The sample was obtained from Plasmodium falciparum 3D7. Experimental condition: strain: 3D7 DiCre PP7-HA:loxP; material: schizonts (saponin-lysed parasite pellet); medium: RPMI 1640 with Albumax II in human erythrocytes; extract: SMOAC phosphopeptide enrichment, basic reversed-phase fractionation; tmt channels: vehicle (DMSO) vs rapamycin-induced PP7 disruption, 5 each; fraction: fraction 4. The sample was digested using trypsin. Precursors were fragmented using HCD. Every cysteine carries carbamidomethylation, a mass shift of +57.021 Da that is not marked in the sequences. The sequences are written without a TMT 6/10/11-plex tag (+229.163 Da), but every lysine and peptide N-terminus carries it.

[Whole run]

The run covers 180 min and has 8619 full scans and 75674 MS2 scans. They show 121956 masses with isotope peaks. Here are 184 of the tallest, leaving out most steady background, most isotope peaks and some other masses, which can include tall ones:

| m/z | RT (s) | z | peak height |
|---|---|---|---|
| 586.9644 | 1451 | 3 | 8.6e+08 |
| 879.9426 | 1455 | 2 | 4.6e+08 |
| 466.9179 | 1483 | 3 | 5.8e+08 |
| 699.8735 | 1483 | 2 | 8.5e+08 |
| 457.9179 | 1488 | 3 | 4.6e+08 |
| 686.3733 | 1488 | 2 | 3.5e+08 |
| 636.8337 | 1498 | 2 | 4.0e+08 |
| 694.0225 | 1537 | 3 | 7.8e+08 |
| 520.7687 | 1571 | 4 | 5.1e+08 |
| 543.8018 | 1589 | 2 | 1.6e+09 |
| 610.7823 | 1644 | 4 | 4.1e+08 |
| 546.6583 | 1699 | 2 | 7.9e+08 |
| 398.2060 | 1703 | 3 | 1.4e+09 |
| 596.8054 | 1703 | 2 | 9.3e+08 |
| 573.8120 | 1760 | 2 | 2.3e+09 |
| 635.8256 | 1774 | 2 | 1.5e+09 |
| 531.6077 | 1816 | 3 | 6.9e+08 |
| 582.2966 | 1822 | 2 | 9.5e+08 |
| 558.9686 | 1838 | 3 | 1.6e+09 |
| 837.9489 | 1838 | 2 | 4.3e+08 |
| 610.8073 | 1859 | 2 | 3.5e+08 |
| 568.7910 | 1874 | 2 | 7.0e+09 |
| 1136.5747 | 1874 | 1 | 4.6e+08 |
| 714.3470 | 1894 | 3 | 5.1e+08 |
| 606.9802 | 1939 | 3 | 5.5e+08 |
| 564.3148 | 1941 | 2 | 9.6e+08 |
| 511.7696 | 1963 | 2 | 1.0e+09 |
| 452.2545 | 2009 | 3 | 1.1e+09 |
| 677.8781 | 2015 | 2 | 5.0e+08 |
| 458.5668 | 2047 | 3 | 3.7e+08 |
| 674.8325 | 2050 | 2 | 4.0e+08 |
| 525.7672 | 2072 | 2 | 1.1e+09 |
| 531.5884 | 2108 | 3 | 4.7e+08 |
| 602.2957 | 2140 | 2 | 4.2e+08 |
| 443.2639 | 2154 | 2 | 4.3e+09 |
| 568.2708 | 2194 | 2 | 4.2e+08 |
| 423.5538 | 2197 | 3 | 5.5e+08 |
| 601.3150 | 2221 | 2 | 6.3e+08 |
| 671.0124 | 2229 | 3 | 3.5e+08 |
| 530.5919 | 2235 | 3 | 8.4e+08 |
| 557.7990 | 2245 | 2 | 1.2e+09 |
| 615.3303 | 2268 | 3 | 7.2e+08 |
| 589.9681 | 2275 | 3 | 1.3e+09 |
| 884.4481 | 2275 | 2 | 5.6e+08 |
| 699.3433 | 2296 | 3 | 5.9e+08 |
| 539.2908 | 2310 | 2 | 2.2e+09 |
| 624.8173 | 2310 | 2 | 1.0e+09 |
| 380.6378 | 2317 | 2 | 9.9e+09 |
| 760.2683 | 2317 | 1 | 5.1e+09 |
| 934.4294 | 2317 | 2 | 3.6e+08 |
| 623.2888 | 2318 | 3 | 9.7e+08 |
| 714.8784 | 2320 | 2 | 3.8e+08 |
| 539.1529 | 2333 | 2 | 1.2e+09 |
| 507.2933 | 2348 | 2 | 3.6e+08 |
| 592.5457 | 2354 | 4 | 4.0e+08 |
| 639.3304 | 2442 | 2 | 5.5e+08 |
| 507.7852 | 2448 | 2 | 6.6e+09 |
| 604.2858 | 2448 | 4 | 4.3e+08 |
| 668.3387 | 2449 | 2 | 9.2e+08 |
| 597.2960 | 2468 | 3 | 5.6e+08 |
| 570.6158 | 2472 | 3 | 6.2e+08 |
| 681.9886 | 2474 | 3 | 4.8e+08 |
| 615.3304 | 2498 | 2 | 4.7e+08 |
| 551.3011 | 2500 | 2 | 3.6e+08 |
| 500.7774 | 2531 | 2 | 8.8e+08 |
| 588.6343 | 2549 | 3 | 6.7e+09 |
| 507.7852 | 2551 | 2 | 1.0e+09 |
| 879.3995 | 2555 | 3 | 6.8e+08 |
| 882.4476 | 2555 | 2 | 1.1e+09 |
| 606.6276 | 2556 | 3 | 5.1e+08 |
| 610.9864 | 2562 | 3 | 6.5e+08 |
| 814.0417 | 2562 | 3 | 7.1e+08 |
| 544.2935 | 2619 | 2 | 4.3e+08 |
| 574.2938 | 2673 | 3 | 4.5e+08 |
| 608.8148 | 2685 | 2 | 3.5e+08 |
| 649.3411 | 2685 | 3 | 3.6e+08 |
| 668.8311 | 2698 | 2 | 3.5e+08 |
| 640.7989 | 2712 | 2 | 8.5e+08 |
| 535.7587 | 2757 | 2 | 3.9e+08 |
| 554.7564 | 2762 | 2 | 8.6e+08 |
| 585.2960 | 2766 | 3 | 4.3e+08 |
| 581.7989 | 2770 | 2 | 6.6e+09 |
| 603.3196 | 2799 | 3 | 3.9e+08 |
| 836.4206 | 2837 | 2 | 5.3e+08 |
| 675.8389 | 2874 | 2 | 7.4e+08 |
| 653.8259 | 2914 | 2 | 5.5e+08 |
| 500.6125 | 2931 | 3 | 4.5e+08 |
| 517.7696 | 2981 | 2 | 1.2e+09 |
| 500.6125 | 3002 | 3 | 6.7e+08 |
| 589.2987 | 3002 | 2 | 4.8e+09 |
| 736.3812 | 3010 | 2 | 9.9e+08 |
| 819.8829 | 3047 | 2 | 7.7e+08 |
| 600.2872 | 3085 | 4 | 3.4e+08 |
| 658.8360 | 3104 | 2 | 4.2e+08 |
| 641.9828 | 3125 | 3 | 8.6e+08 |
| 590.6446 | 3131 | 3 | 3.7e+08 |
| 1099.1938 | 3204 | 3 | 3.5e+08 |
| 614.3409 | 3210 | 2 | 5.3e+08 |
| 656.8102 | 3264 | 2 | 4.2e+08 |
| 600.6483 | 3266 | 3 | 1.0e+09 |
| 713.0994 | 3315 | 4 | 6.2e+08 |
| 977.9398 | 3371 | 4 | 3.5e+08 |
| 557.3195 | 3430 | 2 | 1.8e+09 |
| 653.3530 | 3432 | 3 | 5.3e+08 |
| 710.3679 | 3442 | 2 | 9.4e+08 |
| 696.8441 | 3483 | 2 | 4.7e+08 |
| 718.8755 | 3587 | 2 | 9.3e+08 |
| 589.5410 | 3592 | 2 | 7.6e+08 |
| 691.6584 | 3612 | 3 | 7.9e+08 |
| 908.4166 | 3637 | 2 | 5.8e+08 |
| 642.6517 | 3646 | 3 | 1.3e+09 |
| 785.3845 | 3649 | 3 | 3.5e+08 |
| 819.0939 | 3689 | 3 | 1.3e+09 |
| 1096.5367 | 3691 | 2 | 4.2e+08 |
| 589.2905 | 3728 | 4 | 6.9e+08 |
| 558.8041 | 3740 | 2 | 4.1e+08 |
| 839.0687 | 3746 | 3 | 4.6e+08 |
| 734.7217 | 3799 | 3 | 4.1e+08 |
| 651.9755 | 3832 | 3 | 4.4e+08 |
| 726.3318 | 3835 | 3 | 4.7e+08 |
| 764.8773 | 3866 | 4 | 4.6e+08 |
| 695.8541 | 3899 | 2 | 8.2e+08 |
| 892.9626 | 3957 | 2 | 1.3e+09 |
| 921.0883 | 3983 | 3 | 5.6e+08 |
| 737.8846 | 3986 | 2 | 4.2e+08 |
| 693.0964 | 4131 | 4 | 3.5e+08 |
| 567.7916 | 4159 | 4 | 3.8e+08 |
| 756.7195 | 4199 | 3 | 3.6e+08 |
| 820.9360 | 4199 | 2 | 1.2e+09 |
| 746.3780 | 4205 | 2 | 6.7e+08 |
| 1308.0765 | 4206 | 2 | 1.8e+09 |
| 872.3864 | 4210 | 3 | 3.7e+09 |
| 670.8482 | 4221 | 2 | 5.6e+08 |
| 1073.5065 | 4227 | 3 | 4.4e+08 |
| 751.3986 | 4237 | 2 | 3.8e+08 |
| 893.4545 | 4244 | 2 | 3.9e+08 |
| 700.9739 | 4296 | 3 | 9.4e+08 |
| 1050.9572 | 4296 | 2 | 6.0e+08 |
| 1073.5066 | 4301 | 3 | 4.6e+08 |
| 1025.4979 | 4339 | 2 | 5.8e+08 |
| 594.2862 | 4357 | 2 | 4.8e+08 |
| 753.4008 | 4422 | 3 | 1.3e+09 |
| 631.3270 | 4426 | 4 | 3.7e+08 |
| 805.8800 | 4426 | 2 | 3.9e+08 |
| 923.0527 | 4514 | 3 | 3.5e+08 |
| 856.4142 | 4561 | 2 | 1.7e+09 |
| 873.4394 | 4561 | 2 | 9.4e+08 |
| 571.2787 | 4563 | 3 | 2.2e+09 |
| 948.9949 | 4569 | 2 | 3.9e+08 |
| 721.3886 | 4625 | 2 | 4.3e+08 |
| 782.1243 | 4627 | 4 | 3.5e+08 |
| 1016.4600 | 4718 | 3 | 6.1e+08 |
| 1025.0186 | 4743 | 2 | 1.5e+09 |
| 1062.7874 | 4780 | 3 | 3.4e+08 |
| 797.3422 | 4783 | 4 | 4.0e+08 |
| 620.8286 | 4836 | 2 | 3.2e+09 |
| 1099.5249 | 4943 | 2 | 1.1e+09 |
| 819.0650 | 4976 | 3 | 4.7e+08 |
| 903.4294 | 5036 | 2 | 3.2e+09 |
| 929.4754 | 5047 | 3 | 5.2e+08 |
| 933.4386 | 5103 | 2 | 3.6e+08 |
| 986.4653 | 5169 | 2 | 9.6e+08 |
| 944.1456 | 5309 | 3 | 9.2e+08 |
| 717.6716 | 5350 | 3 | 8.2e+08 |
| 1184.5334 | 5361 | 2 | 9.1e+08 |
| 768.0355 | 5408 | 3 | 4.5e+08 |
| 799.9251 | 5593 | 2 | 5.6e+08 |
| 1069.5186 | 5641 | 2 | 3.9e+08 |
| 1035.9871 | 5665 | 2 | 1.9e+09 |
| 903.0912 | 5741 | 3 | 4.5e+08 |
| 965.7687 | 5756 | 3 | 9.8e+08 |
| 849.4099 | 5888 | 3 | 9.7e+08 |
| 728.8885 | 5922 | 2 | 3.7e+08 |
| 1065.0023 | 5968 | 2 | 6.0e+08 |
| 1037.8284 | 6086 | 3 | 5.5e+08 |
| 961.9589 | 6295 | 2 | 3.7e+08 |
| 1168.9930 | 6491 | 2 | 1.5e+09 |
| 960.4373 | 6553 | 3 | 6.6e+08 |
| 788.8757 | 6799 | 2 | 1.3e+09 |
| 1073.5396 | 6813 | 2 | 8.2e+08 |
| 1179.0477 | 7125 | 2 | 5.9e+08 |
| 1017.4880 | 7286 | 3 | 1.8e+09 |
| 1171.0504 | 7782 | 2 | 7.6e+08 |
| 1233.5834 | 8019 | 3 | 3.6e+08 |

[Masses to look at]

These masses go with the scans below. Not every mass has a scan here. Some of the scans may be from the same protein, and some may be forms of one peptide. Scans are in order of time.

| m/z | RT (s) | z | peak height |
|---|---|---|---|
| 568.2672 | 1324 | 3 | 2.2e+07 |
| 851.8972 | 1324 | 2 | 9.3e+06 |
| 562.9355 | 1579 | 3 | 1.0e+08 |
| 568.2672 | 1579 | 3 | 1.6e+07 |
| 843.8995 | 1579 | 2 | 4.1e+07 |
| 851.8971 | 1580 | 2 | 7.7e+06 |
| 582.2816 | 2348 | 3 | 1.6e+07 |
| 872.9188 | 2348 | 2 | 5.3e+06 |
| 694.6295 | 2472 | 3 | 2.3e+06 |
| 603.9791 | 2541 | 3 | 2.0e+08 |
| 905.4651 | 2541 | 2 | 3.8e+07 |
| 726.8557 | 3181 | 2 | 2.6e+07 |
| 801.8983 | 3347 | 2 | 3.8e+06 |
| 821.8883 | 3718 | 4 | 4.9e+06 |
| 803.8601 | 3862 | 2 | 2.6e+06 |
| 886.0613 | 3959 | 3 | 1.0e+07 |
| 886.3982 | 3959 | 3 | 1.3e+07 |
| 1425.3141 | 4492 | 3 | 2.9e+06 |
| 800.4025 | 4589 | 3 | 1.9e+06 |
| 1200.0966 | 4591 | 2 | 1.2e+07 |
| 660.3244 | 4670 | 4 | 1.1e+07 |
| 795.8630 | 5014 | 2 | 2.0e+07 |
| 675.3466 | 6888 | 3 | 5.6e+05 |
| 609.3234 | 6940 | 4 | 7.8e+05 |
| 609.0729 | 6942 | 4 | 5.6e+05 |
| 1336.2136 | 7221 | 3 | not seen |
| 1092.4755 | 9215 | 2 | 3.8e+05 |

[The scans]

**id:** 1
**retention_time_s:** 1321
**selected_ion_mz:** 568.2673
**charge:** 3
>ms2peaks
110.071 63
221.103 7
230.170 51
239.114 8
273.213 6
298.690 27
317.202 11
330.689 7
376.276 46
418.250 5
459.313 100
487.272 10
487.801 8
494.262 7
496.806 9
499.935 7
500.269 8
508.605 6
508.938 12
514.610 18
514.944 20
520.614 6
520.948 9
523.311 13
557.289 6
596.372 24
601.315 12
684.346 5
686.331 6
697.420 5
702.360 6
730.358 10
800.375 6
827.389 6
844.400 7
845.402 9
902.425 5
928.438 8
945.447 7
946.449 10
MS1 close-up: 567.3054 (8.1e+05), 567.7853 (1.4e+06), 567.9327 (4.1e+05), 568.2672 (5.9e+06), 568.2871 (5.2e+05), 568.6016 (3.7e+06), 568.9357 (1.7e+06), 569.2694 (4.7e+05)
Fragment assignments: 376.276 y1 +K | 523.311 y2 +M(+15.99) | 330.689 y3++ +H | 317.202 b1 +S | 418.250 b2 +T | 459.313 y2-CH4SO | 596.372 y3-CH4SO | 298.690 y3-CH4SO++ | 697.420 y4-CH4SO | 487.272 b3-H3PO4 | 601.315 b4-H3PO4 | 730.358 b5-H3PO4 | 844.400 b6-H3PO4 | 945.447 b7-H3PO4 | 110.071 H immonium | 230.170 intact tag
Peptide call: STS(+79.97)NENTHM(+15.99)K
Probability correct: 95%
Protein: Probable ATP-dependent helicase PF08_0048 (PF08_0048, C0H4W3)

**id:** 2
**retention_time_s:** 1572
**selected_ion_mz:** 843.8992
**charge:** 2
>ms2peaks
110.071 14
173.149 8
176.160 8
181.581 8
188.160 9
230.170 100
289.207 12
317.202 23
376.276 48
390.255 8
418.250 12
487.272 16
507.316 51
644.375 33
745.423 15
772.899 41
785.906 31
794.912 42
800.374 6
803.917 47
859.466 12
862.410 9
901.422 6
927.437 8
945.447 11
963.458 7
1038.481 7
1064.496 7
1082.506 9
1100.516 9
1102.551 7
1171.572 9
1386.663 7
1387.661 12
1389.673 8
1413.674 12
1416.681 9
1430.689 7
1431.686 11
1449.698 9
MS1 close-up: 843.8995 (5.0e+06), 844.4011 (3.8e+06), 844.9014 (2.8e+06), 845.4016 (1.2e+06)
Against scan 1, the neutral mass is about 16.00 Da lighter. Recurring here: scan 1's b1, b2 and y1. Shifted by that mass: that scan's y2 to 507.316.
Fragment assignments: 376.276 y1 +K | 507.316 y2 +M | 644.375 y3 +H | 745.423 y4 +T | 859.466 y5 +N | 1102.551 y7 +NE | 317.202 b1 +S | 418.250 b2 +T | 1171.572 y8-H3PO4 | 487.272 b3-H3PO4 | 945.447 b7-H3PO4 | 1082.506 b8-H3PO4 | 289.207 a1 | 390.255 a2 | 794.912 parent-H3PO4++ | 110.071 H immonium | 230.170 intact tag
Peptide call: STS(+79.97)NENTHMK
Probability correct: 99%
Protein: Probable ATP-dependent helicase PF08_0048 (PF08_0048, C0H4W3)

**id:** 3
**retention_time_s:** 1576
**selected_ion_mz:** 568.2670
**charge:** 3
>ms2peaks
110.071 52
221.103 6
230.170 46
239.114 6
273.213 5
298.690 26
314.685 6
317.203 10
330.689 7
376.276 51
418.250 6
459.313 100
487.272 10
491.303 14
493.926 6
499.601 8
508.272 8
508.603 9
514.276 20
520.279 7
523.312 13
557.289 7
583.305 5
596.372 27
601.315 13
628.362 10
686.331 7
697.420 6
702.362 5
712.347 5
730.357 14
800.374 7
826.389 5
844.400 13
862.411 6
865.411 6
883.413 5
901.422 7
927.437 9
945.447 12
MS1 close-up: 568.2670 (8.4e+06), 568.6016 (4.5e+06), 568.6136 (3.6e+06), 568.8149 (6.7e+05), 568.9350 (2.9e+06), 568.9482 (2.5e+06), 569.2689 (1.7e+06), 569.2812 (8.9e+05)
Same precursor as scan 1, but 4 min later. Shared peaks include scan 1's b1, b2, y1, y2 and y3++.
Fragment assignments: 376.276 y1 +K | 523.312 y2 +M(+15.99) | 330.689 y3++ +H | 317.203 b1 +S | 418.250 b2 +T | 459.313 y2-CH4SO | 596.372 y3-CH4SO | 298.690 y3-CH4SO++ | 697.420 y4-CH4SO | 487.272 b3-H3PO4 | 601.315 b4-H3PO4 | 730.357 b5-H3PO4 | 844.400 b6-H3PO4 | 945.447 b7-H3PO4 | 110.071 H immonium | 230.170 intact tag
Peptide call: STS(+79.97)NENTHM(+15.99)K
Probability correct: 95%
Protein: Probable ATP-dependent helicase PF08_0048 (PF08_0048, C0H4W3)

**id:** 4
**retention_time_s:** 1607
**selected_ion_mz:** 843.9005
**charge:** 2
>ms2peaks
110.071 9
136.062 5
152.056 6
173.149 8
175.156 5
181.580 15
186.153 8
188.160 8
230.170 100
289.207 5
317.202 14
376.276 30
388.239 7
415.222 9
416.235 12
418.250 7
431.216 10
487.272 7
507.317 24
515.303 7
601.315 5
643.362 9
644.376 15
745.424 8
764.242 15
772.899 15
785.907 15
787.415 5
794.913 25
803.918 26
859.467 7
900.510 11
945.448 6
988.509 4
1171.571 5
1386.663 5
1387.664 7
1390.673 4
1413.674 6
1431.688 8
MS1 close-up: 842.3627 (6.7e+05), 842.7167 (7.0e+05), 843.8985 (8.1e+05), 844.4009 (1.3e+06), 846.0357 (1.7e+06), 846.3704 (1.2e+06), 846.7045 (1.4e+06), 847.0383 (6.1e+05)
Same precursor as scan 2. The peaks in common include scan 2's b1, b2, y1, y2, y3, y4 and y5.
Fragment assignments: 376.276 y1 +K | 507.317 y2 +M | 644.376 y3 +H | 745.424 y4 +T | 859.467 y5 +N | 988.509 y6 +E | 317.202 b1 +S | 418.250 b2 +T | 1171.571 y8-H3PO4 | 487.272 b3-H3PO4 | 601.315 b4-H3PO4 | 945.448 b7-H3PO4 | 289.207 a1 | 794.913 parent-H3PO4++ | 110.071 H immonium | 230.170 intact tag
Peptide call: STS(+79.97)NENTHMK
Probability correct: 98%
Protein: Probable ATP-dependent helicase PF08_0048 (PF08_0048, C0H4W3)

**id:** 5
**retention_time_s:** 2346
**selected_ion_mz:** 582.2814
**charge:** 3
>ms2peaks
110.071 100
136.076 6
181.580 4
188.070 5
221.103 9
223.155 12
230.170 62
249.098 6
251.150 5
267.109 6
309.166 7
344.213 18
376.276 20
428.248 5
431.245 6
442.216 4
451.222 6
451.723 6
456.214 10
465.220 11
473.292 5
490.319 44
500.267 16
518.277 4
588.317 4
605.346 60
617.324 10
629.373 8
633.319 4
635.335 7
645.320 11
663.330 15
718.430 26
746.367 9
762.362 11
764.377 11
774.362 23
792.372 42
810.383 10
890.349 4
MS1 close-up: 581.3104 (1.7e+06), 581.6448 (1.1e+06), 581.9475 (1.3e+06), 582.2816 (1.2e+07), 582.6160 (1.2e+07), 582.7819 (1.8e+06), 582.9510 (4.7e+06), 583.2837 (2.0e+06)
Fragment assignments: 376.276 y1 +K | 490.319 y2 +N | 605.346 y3 +D | 718.430 y4 +I | 428.248 y5++ +H | 344.213 b1 +N | 431.245 b2 +S | 890.349 b5 +S(+79.97)YE | 473.292 y2-NH3 | 588.317 y3-NH3 | 500.267 b3-H3PO4 | 663.330 b4-H3PO4 | 792.372 b5-H3PO4 | 465.220 b6-H3PO4++ | 223.155 internal-HI-CO | 249.098 internal-EH-H2O | 251.150 internal-HI | 267.109 internal-EH | 110.071 H immonium | 136.076 Y immonium | 230.170 intact tag
Peptide call: NSS(+79.97)YEHIDNK
Probability correct: 95%
Protein: Probable ATP-dependent helicase PF08_0048 (PF08_0048, C0H4W3)

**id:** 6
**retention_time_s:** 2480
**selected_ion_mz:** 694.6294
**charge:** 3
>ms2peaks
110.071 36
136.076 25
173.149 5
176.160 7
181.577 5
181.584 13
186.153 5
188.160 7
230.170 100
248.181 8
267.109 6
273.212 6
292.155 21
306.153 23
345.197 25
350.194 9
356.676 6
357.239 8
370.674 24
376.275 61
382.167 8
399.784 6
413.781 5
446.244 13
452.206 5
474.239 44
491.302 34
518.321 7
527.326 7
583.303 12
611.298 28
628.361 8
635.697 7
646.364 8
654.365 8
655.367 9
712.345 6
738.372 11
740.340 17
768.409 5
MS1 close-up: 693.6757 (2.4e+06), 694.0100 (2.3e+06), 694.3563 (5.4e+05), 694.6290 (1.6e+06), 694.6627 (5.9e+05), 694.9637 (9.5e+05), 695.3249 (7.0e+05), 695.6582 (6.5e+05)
Fragment assignments: 376.275 y1 +K | 491.302 y2 +D | 654.365 y3 +Y | 768.409 y4 +N | 345.197 b1 +D | 474.239 b2 +E | 611.298 b3 +H | 306.153 b3++ | 740.340 b4 +E | 370.674 b4++ | 452.206 b5++ +Y | 446.244 a2 | 583.303 a3 | 712.345 a4 | 267.109 internal-EH | 110.071 H immonium | 136.076 Y immonium | 230.170 intact tag
Peptide call: DEHEYES(+79.97)DNYDK
Probability correct: 95%
Protein: Probable ATP-dependent helicase PF08_0048 (PF08_0048, C0H4W3)

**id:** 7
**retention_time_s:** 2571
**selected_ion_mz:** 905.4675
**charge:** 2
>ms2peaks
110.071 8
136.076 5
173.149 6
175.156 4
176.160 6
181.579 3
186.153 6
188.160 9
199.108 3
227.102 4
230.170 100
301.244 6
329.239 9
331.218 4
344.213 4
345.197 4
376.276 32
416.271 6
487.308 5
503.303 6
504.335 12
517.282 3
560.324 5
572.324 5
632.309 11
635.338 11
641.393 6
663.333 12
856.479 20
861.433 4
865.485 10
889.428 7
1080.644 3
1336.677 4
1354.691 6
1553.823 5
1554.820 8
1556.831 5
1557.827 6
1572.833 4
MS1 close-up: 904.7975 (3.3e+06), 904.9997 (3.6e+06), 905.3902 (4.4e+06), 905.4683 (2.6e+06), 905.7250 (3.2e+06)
Fragment assignments: 376.276 y1 +K | 331.218 b1 +T | 517.282 b3 +GE | 632.309 b4 +D | 560.324 y3-H3PO4 | 1080.644 y5-H3PO4 | 1336.677 b8-H3PO4 | 856.479 parent-H3PO4++ | 136.076 Y immonium | 230.170 intact tag
Peptide call: TGEDYKS(+79.97)DK
Probability correct: 99%
Protein: Probable ATP-dependent helicase PF08_0048 (PF08_0048, C0H4W3)

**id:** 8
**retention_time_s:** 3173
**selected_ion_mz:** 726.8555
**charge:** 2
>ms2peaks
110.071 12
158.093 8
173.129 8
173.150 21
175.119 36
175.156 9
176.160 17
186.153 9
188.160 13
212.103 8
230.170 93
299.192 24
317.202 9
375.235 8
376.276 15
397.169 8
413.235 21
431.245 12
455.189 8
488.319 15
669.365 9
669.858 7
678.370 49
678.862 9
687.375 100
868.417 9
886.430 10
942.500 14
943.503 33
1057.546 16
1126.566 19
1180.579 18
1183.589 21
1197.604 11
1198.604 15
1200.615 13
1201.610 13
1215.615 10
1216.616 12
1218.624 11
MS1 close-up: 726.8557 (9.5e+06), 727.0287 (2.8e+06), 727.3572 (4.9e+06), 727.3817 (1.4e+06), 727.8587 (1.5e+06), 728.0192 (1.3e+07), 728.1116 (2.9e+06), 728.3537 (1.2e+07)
Fragment assignments: 175.119 y1 +R | 375.235 y3 +SL | 488.319 y4 +I | 942.500 y8 | 397.169 b1 +S(+79.97) | 158.093 y1-NH3 | 413.235 b2-H3PO4 | 230.170 intact tag
Peptide call: S(+79.97)NPNNEISLR
Probability correct: 90%
Protein: Lysine-rich membrane-associated PHISTb protein (PF3D7_0532400, Q8I3F0)

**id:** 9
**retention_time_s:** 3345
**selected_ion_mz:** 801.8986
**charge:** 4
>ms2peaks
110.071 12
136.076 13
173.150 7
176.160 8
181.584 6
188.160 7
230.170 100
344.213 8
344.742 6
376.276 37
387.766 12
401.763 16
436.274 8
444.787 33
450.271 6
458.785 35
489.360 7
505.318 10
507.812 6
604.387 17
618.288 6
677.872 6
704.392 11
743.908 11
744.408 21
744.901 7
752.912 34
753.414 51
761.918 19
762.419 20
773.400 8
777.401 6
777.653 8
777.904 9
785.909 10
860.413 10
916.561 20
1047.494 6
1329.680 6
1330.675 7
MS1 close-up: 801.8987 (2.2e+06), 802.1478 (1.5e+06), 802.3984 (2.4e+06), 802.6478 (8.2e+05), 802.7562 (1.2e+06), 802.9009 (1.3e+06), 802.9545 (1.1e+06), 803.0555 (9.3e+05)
Fragment assignments: 376.276 y1 +K | 505.318 y2 +E | 604.387 y3 +V | 344.742 b2++ +KT | 401.763 b3++ +N | 916.561 b4 +N | 458.785 b4++ | 677.872 b8++ | 785.909 b10++ +SE | 1047.494 y16-H3PO4++ | 450.271 b4-NH3++ | 777.401 parent-H3PO4++++ | 136.076 Y immonium | 230.170 intact tag | 777.653 parent-H3PO4++++ isotope | 777.904 parent-H3PO4++++ 2nd isotope
Peptide call: KTNNPPEDSEVYRENSS(+79.97)DVEK
Probability correct: 30%
Also possible: KTNNPPEDSEVYRENS(+79.97)SDVEK [30%]; KTNNPPEDS(+79.97)EVYRENSSDVEK [15%]; KTNNPPEDSEVY(+79.97)RENSSDVEK [10%]
Protein: Probable ATP-dependent helicase PF08_0048 (PF08_0048, C0H4W3)

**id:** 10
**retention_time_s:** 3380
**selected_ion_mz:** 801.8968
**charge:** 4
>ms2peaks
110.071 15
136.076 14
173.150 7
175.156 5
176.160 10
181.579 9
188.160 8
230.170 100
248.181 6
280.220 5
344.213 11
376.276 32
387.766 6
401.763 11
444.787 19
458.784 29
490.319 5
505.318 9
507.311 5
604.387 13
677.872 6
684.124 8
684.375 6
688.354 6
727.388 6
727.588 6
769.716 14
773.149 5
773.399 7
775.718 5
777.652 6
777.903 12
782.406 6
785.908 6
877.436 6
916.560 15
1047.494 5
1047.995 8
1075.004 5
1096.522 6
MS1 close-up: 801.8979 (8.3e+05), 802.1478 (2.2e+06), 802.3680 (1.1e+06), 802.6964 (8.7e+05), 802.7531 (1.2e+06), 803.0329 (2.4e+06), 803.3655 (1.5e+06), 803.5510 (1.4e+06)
Fragment assignments: 376.276 y1 +K | 505.318 y2 +E | 604.387 y3 +V | 401.763 b3++ +KTN | 916.560 b4 +N | 458.784 b4++ | 507.311 b5++ +P | 677.872 b8++ +PED | 785.908 b10++ +SE | 1047.494 y16-H3PO4++ | 136.076 Y immonium | 230.170 intact tag | 1047.995 y16-H3PO4++ isotope
Peptide call: KTNNPPEDSEVYRENS(+79.97)SDVEK
Probability correct: 35%
Also possible: KTNNPPEDSEVYRENSS(+79.97)DVEK [30%]; KTNNPPEDS(+79.97)EVYRENSSDVEK [15%]; KTNNPPEDSEVY(+79.97)RENSSDVEK [5%]
Protein: Probable ATP-dependent helicase PF08_0048 (PF08_0048, C0H4W3)

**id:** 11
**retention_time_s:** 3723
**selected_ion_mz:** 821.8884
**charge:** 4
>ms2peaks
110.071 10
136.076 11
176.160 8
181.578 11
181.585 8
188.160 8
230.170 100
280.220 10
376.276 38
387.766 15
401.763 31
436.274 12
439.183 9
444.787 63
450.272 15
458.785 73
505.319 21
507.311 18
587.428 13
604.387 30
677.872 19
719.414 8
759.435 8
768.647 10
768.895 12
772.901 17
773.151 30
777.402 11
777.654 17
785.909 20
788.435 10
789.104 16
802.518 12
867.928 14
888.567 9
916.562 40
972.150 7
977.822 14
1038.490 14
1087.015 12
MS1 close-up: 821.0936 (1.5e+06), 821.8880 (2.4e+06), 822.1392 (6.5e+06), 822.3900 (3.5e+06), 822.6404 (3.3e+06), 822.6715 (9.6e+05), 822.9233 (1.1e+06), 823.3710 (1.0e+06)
Fragment assignments: 376.276 y1 +K | 505.319 y2 +E | 604.387 y3 +V | 719.414 y4 +D | 587.428 b1 +K | 802.518 b3 +TN | 401.763 b3++ | 916.562 b4 +N | 458.785 b4++ | 507.311 b5++ +P | 677.872 b8++ +PED | 785.909 b10++ +SE | 788.435 y5-H3PO4 | 450.272 b4-NH3++ | 777.402 b10-NH3++ | 888.567 a4 | 439.183 internal-PPED | 136.076 Y immonium | 230.170 intact tag
Peptide call: KTNNPPEDSEVYRENS(+79.97)S(+79.97)DVEK
Probability correct: 50%
Also possible: KTNNPPEDSEVY(+79.97)RENSS(+79.97)DVEK [25%]; KTNNPPEDS(+79.97)EVYRENSS(+79.97)DVEK [20%]
Protein: Probable ATP-dependent helicase PF08_0048 (PF08_0048, C0H4W3)

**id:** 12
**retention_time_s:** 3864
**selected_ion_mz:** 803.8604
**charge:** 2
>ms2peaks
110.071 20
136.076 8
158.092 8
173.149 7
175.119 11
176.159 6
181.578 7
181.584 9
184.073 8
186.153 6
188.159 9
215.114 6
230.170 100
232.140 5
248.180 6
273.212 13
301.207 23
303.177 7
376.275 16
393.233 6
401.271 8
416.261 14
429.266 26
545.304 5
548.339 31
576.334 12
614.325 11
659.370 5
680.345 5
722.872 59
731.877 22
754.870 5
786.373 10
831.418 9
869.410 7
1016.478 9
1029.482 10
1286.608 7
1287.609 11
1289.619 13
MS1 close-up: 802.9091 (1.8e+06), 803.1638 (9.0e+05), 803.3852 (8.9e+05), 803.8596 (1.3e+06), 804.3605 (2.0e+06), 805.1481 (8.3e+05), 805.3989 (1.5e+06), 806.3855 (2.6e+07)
Fragment assignments: 175.119 y1 +R | 232.140 y2 +G | 303.177 y3 +A | 416.261 y4 +L | 545.304 y5 +E | 301.207 b1 +A | 429.266 b2 +Q | 576.334 b3 +F | 158.092 y1-NH3 | 215.114 y2-NH3 | 614.325 y6-H3PO4 | 786.373 y8-H3PO4 | 659.370 b4-CH4SO | 831.418 b6-CH4SO | 273.212 a1 | 401.271 a2 | 548.339 a3 | 754.870 parent-H3PO4++ | 230.170 intact tag
Peptide call: AQFM(+15.99)GDS(+79.97)ELAGR
Probability correct: 99%
Protein: 40S ribosomal protein S28e, putative (PF3D7_1461300, Q8IKL9)

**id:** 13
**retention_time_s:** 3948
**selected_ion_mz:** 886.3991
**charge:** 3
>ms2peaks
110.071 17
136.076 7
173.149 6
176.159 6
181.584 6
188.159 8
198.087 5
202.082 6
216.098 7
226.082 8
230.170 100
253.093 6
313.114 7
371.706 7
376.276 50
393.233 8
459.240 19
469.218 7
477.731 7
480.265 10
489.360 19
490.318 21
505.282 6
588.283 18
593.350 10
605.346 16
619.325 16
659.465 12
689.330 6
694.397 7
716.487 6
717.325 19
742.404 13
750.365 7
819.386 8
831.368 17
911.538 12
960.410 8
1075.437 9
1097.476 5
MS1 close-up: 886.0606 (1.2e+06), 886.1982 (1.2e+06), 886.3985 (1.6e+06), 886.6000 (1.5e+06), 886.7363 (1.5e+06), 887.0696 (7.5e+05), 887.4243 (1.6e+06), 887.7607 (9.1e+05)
Fragment assignments: 376.276 y1 +K | 490.318 y2 +N | 605.346 y3 +D | 742.404 y4 +H | 371.706 y4++ | 393.233 b1 +Y | 480.265 b2 +S | 593.350 b3 +L | 694.397 b4 +T | 110.071 H immonium | 136.076 Y immonium | 230.170 intact tag
Peptide call: YSLTS(+79.97)NNNDS(+79.97)QTSIHDNK isolated at M+1
Probability correct: 25%
Also possible: YSLTS(+79.97)NNNDSQT(+79.97)SIHDNK isolated at M+1 [20%]; YSLTS(+79.97)NNNDSQTS(+79.97)IHDNK isolated at M+1 [15%]; YSLTSNNNDS(+79.97)QT(+79.97)SIHDNK isolated at M+1 [10%]
Protein: Probable ATP-dependent helicase PF08_0048 (PF08_0048, C0H4W3), if the peptide is right

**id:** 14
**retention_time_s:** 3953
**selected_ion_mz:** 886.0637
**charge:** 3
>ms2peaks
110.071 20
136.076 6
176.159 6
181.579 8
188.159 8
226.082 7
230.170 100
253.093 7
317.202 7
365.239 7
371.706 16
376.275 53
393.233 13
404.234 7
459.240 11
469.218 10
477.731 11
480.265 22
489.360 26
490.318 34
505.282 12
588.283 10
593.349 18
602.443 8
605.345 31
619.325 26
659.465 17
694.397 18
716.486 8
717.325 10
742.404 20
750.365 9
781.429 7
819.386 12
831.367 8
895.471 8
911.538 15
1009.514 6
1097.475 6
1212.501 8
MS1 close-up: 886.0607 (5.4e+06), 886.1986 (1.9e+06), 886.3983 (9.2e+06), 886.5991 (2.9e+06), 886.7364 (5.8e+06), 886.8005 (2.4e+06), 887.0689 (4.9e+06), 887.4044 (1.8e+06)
Fragment assignments: 376.275 y1 +K | 490.318 y2 +N | 605.345 y3 +D | 742.404 y4 +H | 371.706 y4++ | 393.233 b1 +Y | 480.265 b2 +S | 593.349 b3 +L | 694.397 b4 +T | 781.429 b5 +S | 895.471 b6 +N | 1009.514 b7 +N | 365.239 a1 | 253.093 internal-HD | 110.071 H immonium | 136.076 Y immonium | 230.170 intact tag
Peptide call: YSLTSNNNDS(+79.97)QT(+79.97)SIHDNK
Probability correct: 40%
Also possible: YSLTSNNNDS(+79.97)QTS(+79.97)IHDNK [35%]; YSLTSNNNDSQT(+79.97)S(+79.97)IHDNK [25%]
Protein: Probable ATP-dependent helicase PF08_0048 (PF08_0048, C0H4W3)

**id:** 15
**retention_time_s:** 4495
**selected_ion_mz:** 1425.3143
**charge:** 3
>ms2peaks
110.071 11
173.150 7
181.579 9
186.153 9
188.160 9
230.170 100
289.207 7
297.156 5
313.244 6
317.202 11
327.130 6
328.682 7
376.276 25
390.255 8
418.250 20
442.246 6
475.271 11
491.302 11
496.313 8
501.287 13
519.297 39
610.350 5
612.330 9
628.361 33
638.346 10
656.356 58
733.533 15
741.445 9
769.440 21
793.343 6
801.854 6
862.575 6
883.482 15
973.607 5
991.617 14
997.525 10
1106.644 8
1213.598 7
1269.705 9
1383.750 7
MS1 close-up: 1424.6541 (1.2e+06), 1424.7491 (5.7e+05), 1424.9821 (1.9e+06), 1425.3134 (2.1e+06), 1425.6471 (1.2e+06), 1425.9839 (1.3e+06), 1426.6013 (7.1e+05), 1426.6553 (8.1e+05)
Fragment assignments: 376.276 y1 +K | 656.356 y3 +LS(+79.97) | 328.682 y3++ | 769.440 y4 +L | 883.482 y5 +N | 442.246 y5++ | 997.525 y6 +N | 418.250 b2 +TS | 638.346 y3-H2O | 390.255 a2 | 519.297 a3 | 110.071 H immonium | 230.170 intact tag
Peptide call: TSEQFGQIVSHERDNNYHM(+15.99)M(+15.99)DHNNMNNLLS(+79.97)K
Probability correct: 30%
Also possible: TSEQFGQIVSHERDNNYHMM(+15.99)DHNNM(+15.99)NNLLS(+79.97)K [15%]; TSEQFGQIVSHERDNNYHM(+15.99)MDHNNM(+15.99)NNLLS(+79.97)K [15%]
Protein: Probable ATP-dependent helicase PF08_0048 (PF08_0048, C0H4W3), if the peptide is right

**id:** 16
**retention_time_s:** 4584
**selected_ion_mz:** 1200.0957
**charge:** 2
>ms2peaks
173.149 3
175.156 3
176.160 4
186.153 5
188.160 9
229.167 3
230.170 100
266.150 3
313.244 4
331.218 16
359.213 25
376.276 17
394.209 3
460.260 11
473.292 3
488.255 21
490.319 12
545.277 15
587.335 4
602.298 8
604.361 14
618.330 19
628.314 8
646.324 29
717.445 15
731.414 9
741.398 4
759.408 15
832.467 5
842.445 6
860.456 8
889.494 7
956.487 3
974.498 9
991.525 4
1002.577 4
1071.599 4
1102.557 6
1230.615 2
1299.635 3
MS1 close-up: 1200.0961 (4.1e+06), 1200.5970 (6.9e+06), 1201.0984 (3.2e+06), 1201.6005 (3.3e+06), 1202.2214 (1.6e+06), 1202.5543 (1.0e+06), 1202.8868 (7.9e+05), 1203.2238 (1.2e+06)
Fragment assignments: 376.276 y1 +K | 490.319 y2 +N | 604.361 y3 +N | 717.445 y4 +I | 832.467 y5 +D | 889.494 y6 +G | 1002.577 y7 +L | 359.213 b1 +E | 488.255 b2 +E | 545.277 b3 +G | 646.324 b4 +T | 759.408 b5 +L | 860.456 b6 +T | 974.498 b7 +N | 1102.557 b8 +Q | 1230.615 b9 +Q | 473.292 y2-NH3 | 587.335 y3-NH3 | 1071.599 y8-H3PO4 | 628.314 b4-H2O | 741.398 b5-H2O | 842.445 b6-H2O | 1299.635 b10-H3PO4 | 331.218 a1 | 460.260 a2 | 618.330 a4 | 731.414 a5 | 230.170 intact tag
Peptide call: EEGTLTNQQS(+79.97)LGDINNK
Probability correct: 99%
Protein: Probable ATP-dependent helicase PF08_0048 (PF08_0048, C0H4W3)

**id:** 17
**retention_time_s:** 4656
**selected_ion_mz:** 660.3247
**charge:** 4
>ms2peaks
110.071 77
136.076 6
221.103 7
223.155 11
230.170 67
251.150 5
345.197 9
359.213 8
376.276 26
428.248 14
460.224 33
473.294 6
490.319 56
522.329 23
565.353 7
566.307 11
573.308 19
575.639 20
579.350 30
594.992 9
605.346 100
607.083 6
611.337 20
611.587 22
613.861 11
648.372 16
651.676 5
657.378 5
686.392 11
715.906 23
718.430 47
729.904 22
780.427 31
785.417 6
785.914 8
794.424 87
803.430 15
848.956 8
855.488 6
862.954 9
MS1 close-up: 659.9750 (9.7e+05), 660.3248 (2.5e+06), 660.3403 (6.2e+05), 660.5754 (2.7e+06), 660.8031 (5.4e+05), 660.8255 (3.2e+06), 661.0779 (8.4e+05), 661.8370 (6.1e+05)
Fragment assignments: 376.276 y1 +K | 490.319 y2 +N | 605.346 y3 +D | 718.430 y4 +I | 855.488 y5 +H | 428.248 y5++ | 345.197 b1 +D | 460.224 b2 +D | 573.308 b3 +I | 686.392 b4 +I | 522.329 b5++ +K | 579.350 b6++ +N | 473.294 y2-NH3 | 613.861 b7-H3PO4++ | 657.378 b8-H3PO4++ | 223.155 internal-HI-CO | 251.150 internal-HI | 110.071 H immonium | 136.076 Y immonium | 230.170 intact tag
Peptide call: DDIIKNS(+79.97)SY(+79.97)EHIDNK
Probability correct: 50%
Also possible: DDIIKNS(+79.97)S(+79.97)YEHIDNK [35%]; DDIIKNSS(+79.97)Y(+79.97)EHIDNK [15%]
Protein: Probable ATP-dependent helicase PF08_0048 (PF08_0048, C0H4W3)

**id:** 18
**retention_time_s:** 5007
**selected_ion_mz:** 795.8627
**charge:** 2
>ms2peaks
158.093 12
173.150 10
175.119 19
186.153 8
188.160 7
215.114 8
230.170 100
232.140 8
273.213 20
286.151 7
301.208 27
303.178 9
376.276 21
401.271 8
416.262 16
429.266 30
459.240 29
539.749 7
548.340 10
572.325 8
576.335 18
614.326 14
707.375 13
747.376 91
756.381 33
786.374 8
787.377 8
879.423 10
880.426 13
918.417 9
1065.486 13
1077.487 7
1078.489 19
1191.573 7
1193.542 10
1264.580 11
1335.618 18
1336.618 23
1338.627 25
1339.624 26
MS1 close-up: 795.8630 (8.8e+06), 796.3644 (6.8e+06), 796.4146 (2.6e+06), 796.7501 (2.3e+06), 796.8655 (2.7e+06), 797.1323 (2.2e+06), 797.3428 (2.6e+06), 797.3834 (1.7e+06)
Relative to scan 12, the neutral mass is about 16.00 Da lighter. Shared peaks include scan 12's b1, b2, b3, y1, y2, y3 and y4.
Fragment assignments: 175.119 y1 +R | 232.140 y2 +G | 303.178 y3 +A | 416.262 y4 +L | 301.208 b1 +A | 429.266 b2 +Q | 576.335 b3 +F | 707.375 b4 +M | 879.423 b6 +GD | 158.093 y1-NH3 | 215.114 y2-NH3 | 286.151 y3-NH3 | 614.326 y6-H3PO4 | 786.374 y8-H3PO4 | 747.376 b5-NH3 | 1077.487 b8-H3PO4 | 273.213 a1 | 401.271 a2 | 548.340 a3 | 230.170 intact tag
Peptide call: AQFMGDS(+79.97)ELAGR
Probability correct: 99%
Protein: 40S ribosomal protein S28e, putative (PF3D7_1461300, Q8IKL9)

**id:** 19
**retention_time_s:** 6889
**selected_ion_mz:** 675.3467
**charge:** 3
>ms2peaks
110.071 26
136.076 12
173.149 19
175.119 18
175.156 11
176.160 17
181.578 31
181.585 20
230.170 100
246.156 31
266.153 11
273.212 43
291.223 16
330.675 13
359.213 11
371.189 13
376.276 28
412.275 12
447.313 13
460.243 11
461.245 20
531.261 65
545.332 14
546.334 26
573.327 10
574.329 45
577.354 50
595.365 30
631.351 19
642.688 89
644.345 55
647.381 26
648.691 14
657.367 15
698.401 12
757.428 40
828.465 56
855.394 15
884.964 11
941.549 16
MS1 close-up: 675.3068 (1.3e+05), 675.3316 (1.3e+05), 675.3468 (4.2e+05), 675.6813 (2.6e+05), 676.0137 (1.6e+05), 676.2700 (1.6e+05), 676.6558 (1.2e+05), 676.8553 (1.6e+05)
Fragment assignments: 175.119 y1 +R | 246.156 y2 +A | 266.153 y4++ +RE | 330.675 y5++ +E | 359.213 b1 +E | 531.261 b3 +GD | 644.345 b4 +I | 757.428 b5 +L | 828.465 b6 +A | 941.549 b7 +L | 698.401 y12-H3PO4++ | 642.688 parent-H3PO4+++ | 230.170 intact tag
Peptide call: EGDILALLET(+79.97)EREAR
Probability correct: 99%
Protein: 40S ribosomal protein S28e, putative (PF3D7_1461300, Q8IKL9)

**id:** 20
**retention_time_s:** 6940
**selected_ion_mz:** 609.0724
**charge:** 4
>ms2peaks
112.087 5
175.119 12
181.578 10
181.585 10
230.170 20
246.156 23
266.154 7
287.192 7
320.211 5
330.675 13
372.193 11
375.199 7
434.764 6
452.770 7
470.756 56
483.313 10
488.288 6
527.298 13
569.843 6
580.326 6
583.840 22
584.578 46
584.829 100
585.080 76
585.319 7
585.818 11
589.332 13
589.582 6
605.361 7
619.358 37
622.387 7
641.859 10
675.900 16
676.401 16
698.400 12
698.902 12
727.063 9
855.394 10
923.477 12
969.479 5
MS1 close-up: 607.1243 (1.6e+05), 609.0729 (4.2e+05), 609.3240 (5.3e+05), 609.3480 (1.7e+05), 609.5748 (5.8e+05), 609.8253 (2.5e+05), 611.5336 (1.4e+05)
Against scan 19, this peptide measures about 409.24 Da heavier. Recurring here: scan 19's y1, y2, y4++ and y5++.
Fragment assignments: 175.119 y1 +R | 246.156 y2 +A | 375.199 y3 +E | 266.154 y4++ +R | 330.675 y5++ +E | 287.192 b1 +G | 483.313 b3 +PV | 320.211 b4++ +R | 470.756 b7++ +EGD | 527.298 b8++ +I | 583.840 b9++ +L | 619.358 b10++ +A | 675.900 b11++ +L | 372.193 y6-H3PO4++ | 585.319 y10-H3PO4++ | 641.859 y11-H3PO4++ | 698.400 y12-H3PO4++ | 622.387 b4-NH3 | 923.477 b7-NH3 | 584.578 parent-H3PO4++++ | 112.087 R-NH3 immonium | 230.170 intact tag | 584.829 parent-H3PO4++++ isotope | 585.080 parent-H3PO4++++ 2nd isotope | 676.401 b11++ isotope | 698.902 y12-H3PO4++ isotope
Peptide call: GPVREGDILALLET(+79.97)EREAR
Probability correct: 99%
Protein: 40S ribosomal protein S28e, putative (PF3D7_1461300, Q8IKL9)

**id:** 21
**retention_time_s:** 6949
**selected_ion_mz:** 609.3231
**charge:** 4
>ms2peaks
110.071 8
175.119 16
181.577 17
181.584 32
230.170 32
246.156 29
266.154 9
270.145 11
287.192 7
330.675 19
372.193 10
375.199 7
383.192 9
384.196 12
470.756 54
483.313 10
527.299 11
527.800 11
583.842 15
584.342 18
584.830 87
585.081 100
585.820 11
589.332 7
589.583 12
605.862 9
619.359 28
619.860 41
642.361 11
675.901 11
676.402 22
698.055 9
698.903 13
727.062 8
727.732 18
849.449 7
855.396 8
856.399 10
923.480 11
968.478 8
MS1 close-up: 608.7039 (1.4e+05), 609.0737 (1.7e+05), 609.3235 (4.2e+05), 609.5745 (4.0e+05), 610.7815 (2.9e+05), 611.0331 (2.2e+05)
Fragment assignments: 175.119 y1 +R | 246.156 y2 +A | 375.199 y3 +E | 266.154 y4++ +R | 330.675 y5++ +E | 287.192 b1 +G | 483.313 b3 +PV | 470.756 b7++ | 527.299 b8++ +I | 583.842 b9++ +L | 619.359 b10++ +A | 675.901 b11++ +L | 372.193 y6-H3PO4++ | 923.480 b7-NH3 | 230.170 intact tag | 527.800 b8++ isotope | 584.342 b9++ isotope | 619.860 b10++ isotope | 676.402 b11++ isotope
Peptide call: GPVREGDILALLET(+79.97)EREAR isolated at M+1
Probability correct: 99%
Protein: 40S ribosomal protein S28e, putative (PF3D7_1461300, Q8IKL9)

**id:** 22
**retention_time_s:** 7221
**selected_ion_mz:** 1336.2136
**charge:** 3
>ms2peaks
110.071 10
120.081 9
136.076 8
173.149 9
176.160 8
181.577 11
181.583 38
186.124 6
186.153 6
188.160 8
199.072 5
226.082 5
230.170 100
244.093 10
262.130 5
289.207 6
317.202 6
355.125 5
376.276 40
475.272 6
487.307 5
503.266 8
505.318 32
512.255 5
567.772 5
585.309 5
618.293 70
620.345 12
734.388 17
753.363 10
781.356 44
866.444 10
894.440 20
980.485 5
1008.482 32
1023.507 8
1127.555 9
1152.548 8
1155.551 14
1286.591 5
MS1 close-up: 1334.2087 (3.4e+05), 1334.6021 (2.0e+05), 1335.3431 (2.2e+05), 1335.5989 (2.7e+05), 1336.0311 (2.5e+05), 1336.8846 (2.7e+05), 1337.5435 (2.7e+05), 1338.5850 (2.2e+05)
Fragment assignments: 376.276 y1 +K | 505.318 y2 +E | 620.345 y3 +D | 734.388 y4 +N | 317.202 b1 +S | 503.266 b3 +GE | 618.293 b4 +D | 781.356 b5 +Y | 894.440 b6 +I | 1008.482 b7 +N | 1155.551 b8 +F | 1286.591 b9 +M | 487.307 y2-H2O | 289.207 a1 | 475.272 a3 | 753.363 a5 | 866.444 a6 | 980.485 a7 | 1127.555 a8 | 226.082 internal-EN-H2O | 244.093 internal-EN | 110.071 H immonium | 120.081 F immonium | 136.076 Y immonium | 230.170 intact tag
Peptide call: SGEDYINFMENEDDANEENVIET(+79.97)S(+79.97)HNDEK isolated at M+1
Probability correct: 75%
Also possible: SGEDYINFMENEDDAN(+0.98)EENVIET(+79.97)S(+79.97)HNDEK [5%]
Protein: Probable ATP-dependent helicase PF08_0048 (PF08_0048, C0H4W3), if the peptide is right

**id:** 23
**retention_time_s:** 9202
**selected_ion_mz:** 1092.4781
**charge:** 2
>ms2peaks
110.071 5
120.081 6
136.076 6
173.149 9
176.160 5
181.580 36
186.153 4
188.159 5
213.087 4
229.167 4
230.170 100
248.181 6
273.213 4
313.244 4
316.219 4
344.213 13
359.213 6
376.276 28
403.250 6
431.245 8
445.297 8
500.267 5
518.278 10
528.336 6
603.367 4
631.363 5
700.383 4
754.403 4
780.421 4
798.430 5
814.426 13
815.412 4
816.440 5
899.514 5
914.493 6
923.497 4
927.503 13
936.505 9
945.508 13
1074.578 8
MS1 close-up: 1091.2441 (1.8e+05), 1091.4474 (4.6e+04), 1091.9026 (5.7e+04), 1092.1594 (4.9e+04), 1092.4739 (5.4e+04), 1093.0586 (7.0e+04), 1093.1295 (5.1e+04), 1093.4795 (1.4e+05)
Fragment assignments: 376.276 y1 +K | 344.213 b1 +N | 431.245 b2 +S | 518.278 b3 +S | 631.363 b4 +L | 445.297 y2-H3PO4 | 500.267 b3-H2O | 700.383 b5-H3PO4 | 814.426 b6-H3PO4 | 927.503 b7-H3PO4 | 1074.578 b8-H3PO4 | 316.219 a1 | 403.250 a2 | 603.367 a4 | 120.081 F immonium | 230.170 intact tag
Peptide call: NSSLS(+79.97)NIFSS(+79.97)NTS(+79.97)K
Probability correct: 20%
Also possible: NSSLS(+79.97)NIFS(+79.97)SNTS(+79.97)K [20%]; NSSLS(+79.97)NIFSSNT(+79.97)S(+79.97)K [15%]; NSSLSNIFS(+79.97)S(+79.97)NTS(+79.97)K [10%]
Protein: Probable ATP-dependent helicase PF08_0048 (PF08_0048, C0H4W3), if the peptide is right

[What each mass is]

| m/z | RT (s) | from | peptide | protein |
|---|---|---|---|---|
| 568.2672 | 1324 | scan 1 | STS(+79.97)NENTHM(+15.99)K | PF08_0048 |
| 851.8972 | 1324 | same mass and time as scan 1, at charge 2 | STS(+79.97)NENTHM(+15.99)K | PF08_0048 |
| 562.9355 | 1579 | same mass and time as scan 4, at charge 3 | STS(+79.97)NENTHMK | PF08_0048 |
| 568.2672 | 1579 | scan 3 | STS(+79.97)NENTHM(+15.99)K | PF08_0048 |
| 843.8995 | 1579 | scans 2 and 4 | STS(+79.97)NENTHMK | PF08_0048 |
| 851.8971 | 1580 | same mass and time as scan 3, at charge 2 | STS(+79.97)NENTHM(+15.99)K | PF08_0048 |
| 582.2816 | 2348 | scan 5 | NSS(+79.97)YEHIDNK | PF08_0048 |
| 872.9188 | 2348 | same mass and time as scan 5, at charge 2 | NSS(+79.97)YEHIDNK | PF08_0048 |
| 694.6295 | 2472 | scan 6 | DEHEYES(+79.97)DNYDK | PF08_0048 |
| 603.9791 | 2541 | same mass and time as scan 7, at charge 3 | TGEDYKS(+79.97)DK | PF08_0048 |
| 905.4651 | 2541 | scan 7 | TGEDYKS(+79.97)DK | PF08_0048 |
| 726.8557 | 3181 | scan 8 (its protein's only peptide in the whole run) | S(+79.97)NPNNEISLR | Lysine-rich membrane-associated PHISTb protein (Q8I3F0) (rests on one peptide) |
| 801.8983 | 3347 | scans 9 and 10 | KTNNPPEDSEVYRENS(+79.97)SDVEK (site uncertain) | PF08_0048 |
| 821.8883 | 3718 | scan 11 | KTNNPPEDSEVYRENS(+79.97)S(+79.97)DVEK (site uncertain) | PF08_0048 |
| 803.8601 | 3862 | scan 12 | AQFM(+15.99)GDS(+79.97)ELAGR | 40S ribosomal protein S28e, putative (Q8IKL9) |
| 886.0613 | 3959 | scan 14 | YSLTSNNNDS(+79.97)QT(+79.97)SIHDNK (site uncertain) | PF08_0048 |
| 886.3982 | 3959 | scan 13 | YSLTS(+79.97)NNNDS(+79.97)QTSIHDNK isolated at M+1 (only a guess) | PF08_0048, if the peptide is right |
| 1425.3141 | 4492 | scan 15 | TSEQFGQIVSHERDNNYHM(+15.99)M(+15.99)DHNNMNNLLS(+79.97)K (only a guess) | PF08_0048, if the peptide is right |
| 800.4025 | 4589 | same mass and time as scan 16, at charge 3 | EEGTLTNQQS(+79.97)LGDINNK | PF08_0048 |
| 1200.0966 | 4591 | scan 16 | EEGTLTNQQS(+79.97)LGDINNK | PF08_0048 |
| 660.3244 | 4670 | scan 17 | DDIIKNS(+79.97)SY(+79.97)EHIDNK (site uncertain) | PF08_0048 |
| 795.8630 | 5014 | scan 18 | AQFMGDS(+79.97)ELAGR | 40S ribosomal protein S28e, putative (Q8IKL9) |
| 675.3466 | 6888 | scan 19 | EGDILALLET(+79.97)EREAR | 40S ribosomal protein S28e, putative (Q8IKL9) |
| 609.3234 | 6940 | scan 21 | GPVREGDILALLET(+79.97)EREAR isolated at M+1 | 40S ribosomal protein S28e, putative (Q8IKL9) |
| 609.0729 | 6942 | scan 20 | GPVREGDILALLET(+79.97)EREAR | 40S ribosomal protein S28e, putative (Q8IKL9) |
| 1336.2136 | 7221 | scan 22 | SGEDYINFMENEDDANEENVIET(+79.97)S(+79.97)HNDEK isolated at M+1 (uncertain) | PF08_0048, if the peptide is right |
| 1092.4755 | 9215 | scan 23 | NSSLS(+79.97)NIFSS(+79.97)NTS(+79.97)K (only a guess) | PF08_0048, if the peptide is right |

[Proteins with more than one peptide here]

- Scans 1, 2, 3, 4, 5, 6, 7, 9, 10, 11, 14, 16 and 17: 8 peptides of Probable ATP-dependent helicase PF08_0048 (PF08_0048, C0H4W3). These scans cover residues 435-449, 455-463, 502-513, 1151-1168, 1427-1443, 1449-1458 and 1604-1624 of its 2082 residues. Scans 13, 15, 22 and 23 may belong here too.
- Scans 12, 18, 19, 20 and 21: 3 peptides of 40S ribosomal protein S28e, putative (PF3D7_1461300, Q8IKL9). These scans cover residues 27-38 and 46-64 of its 67 residues.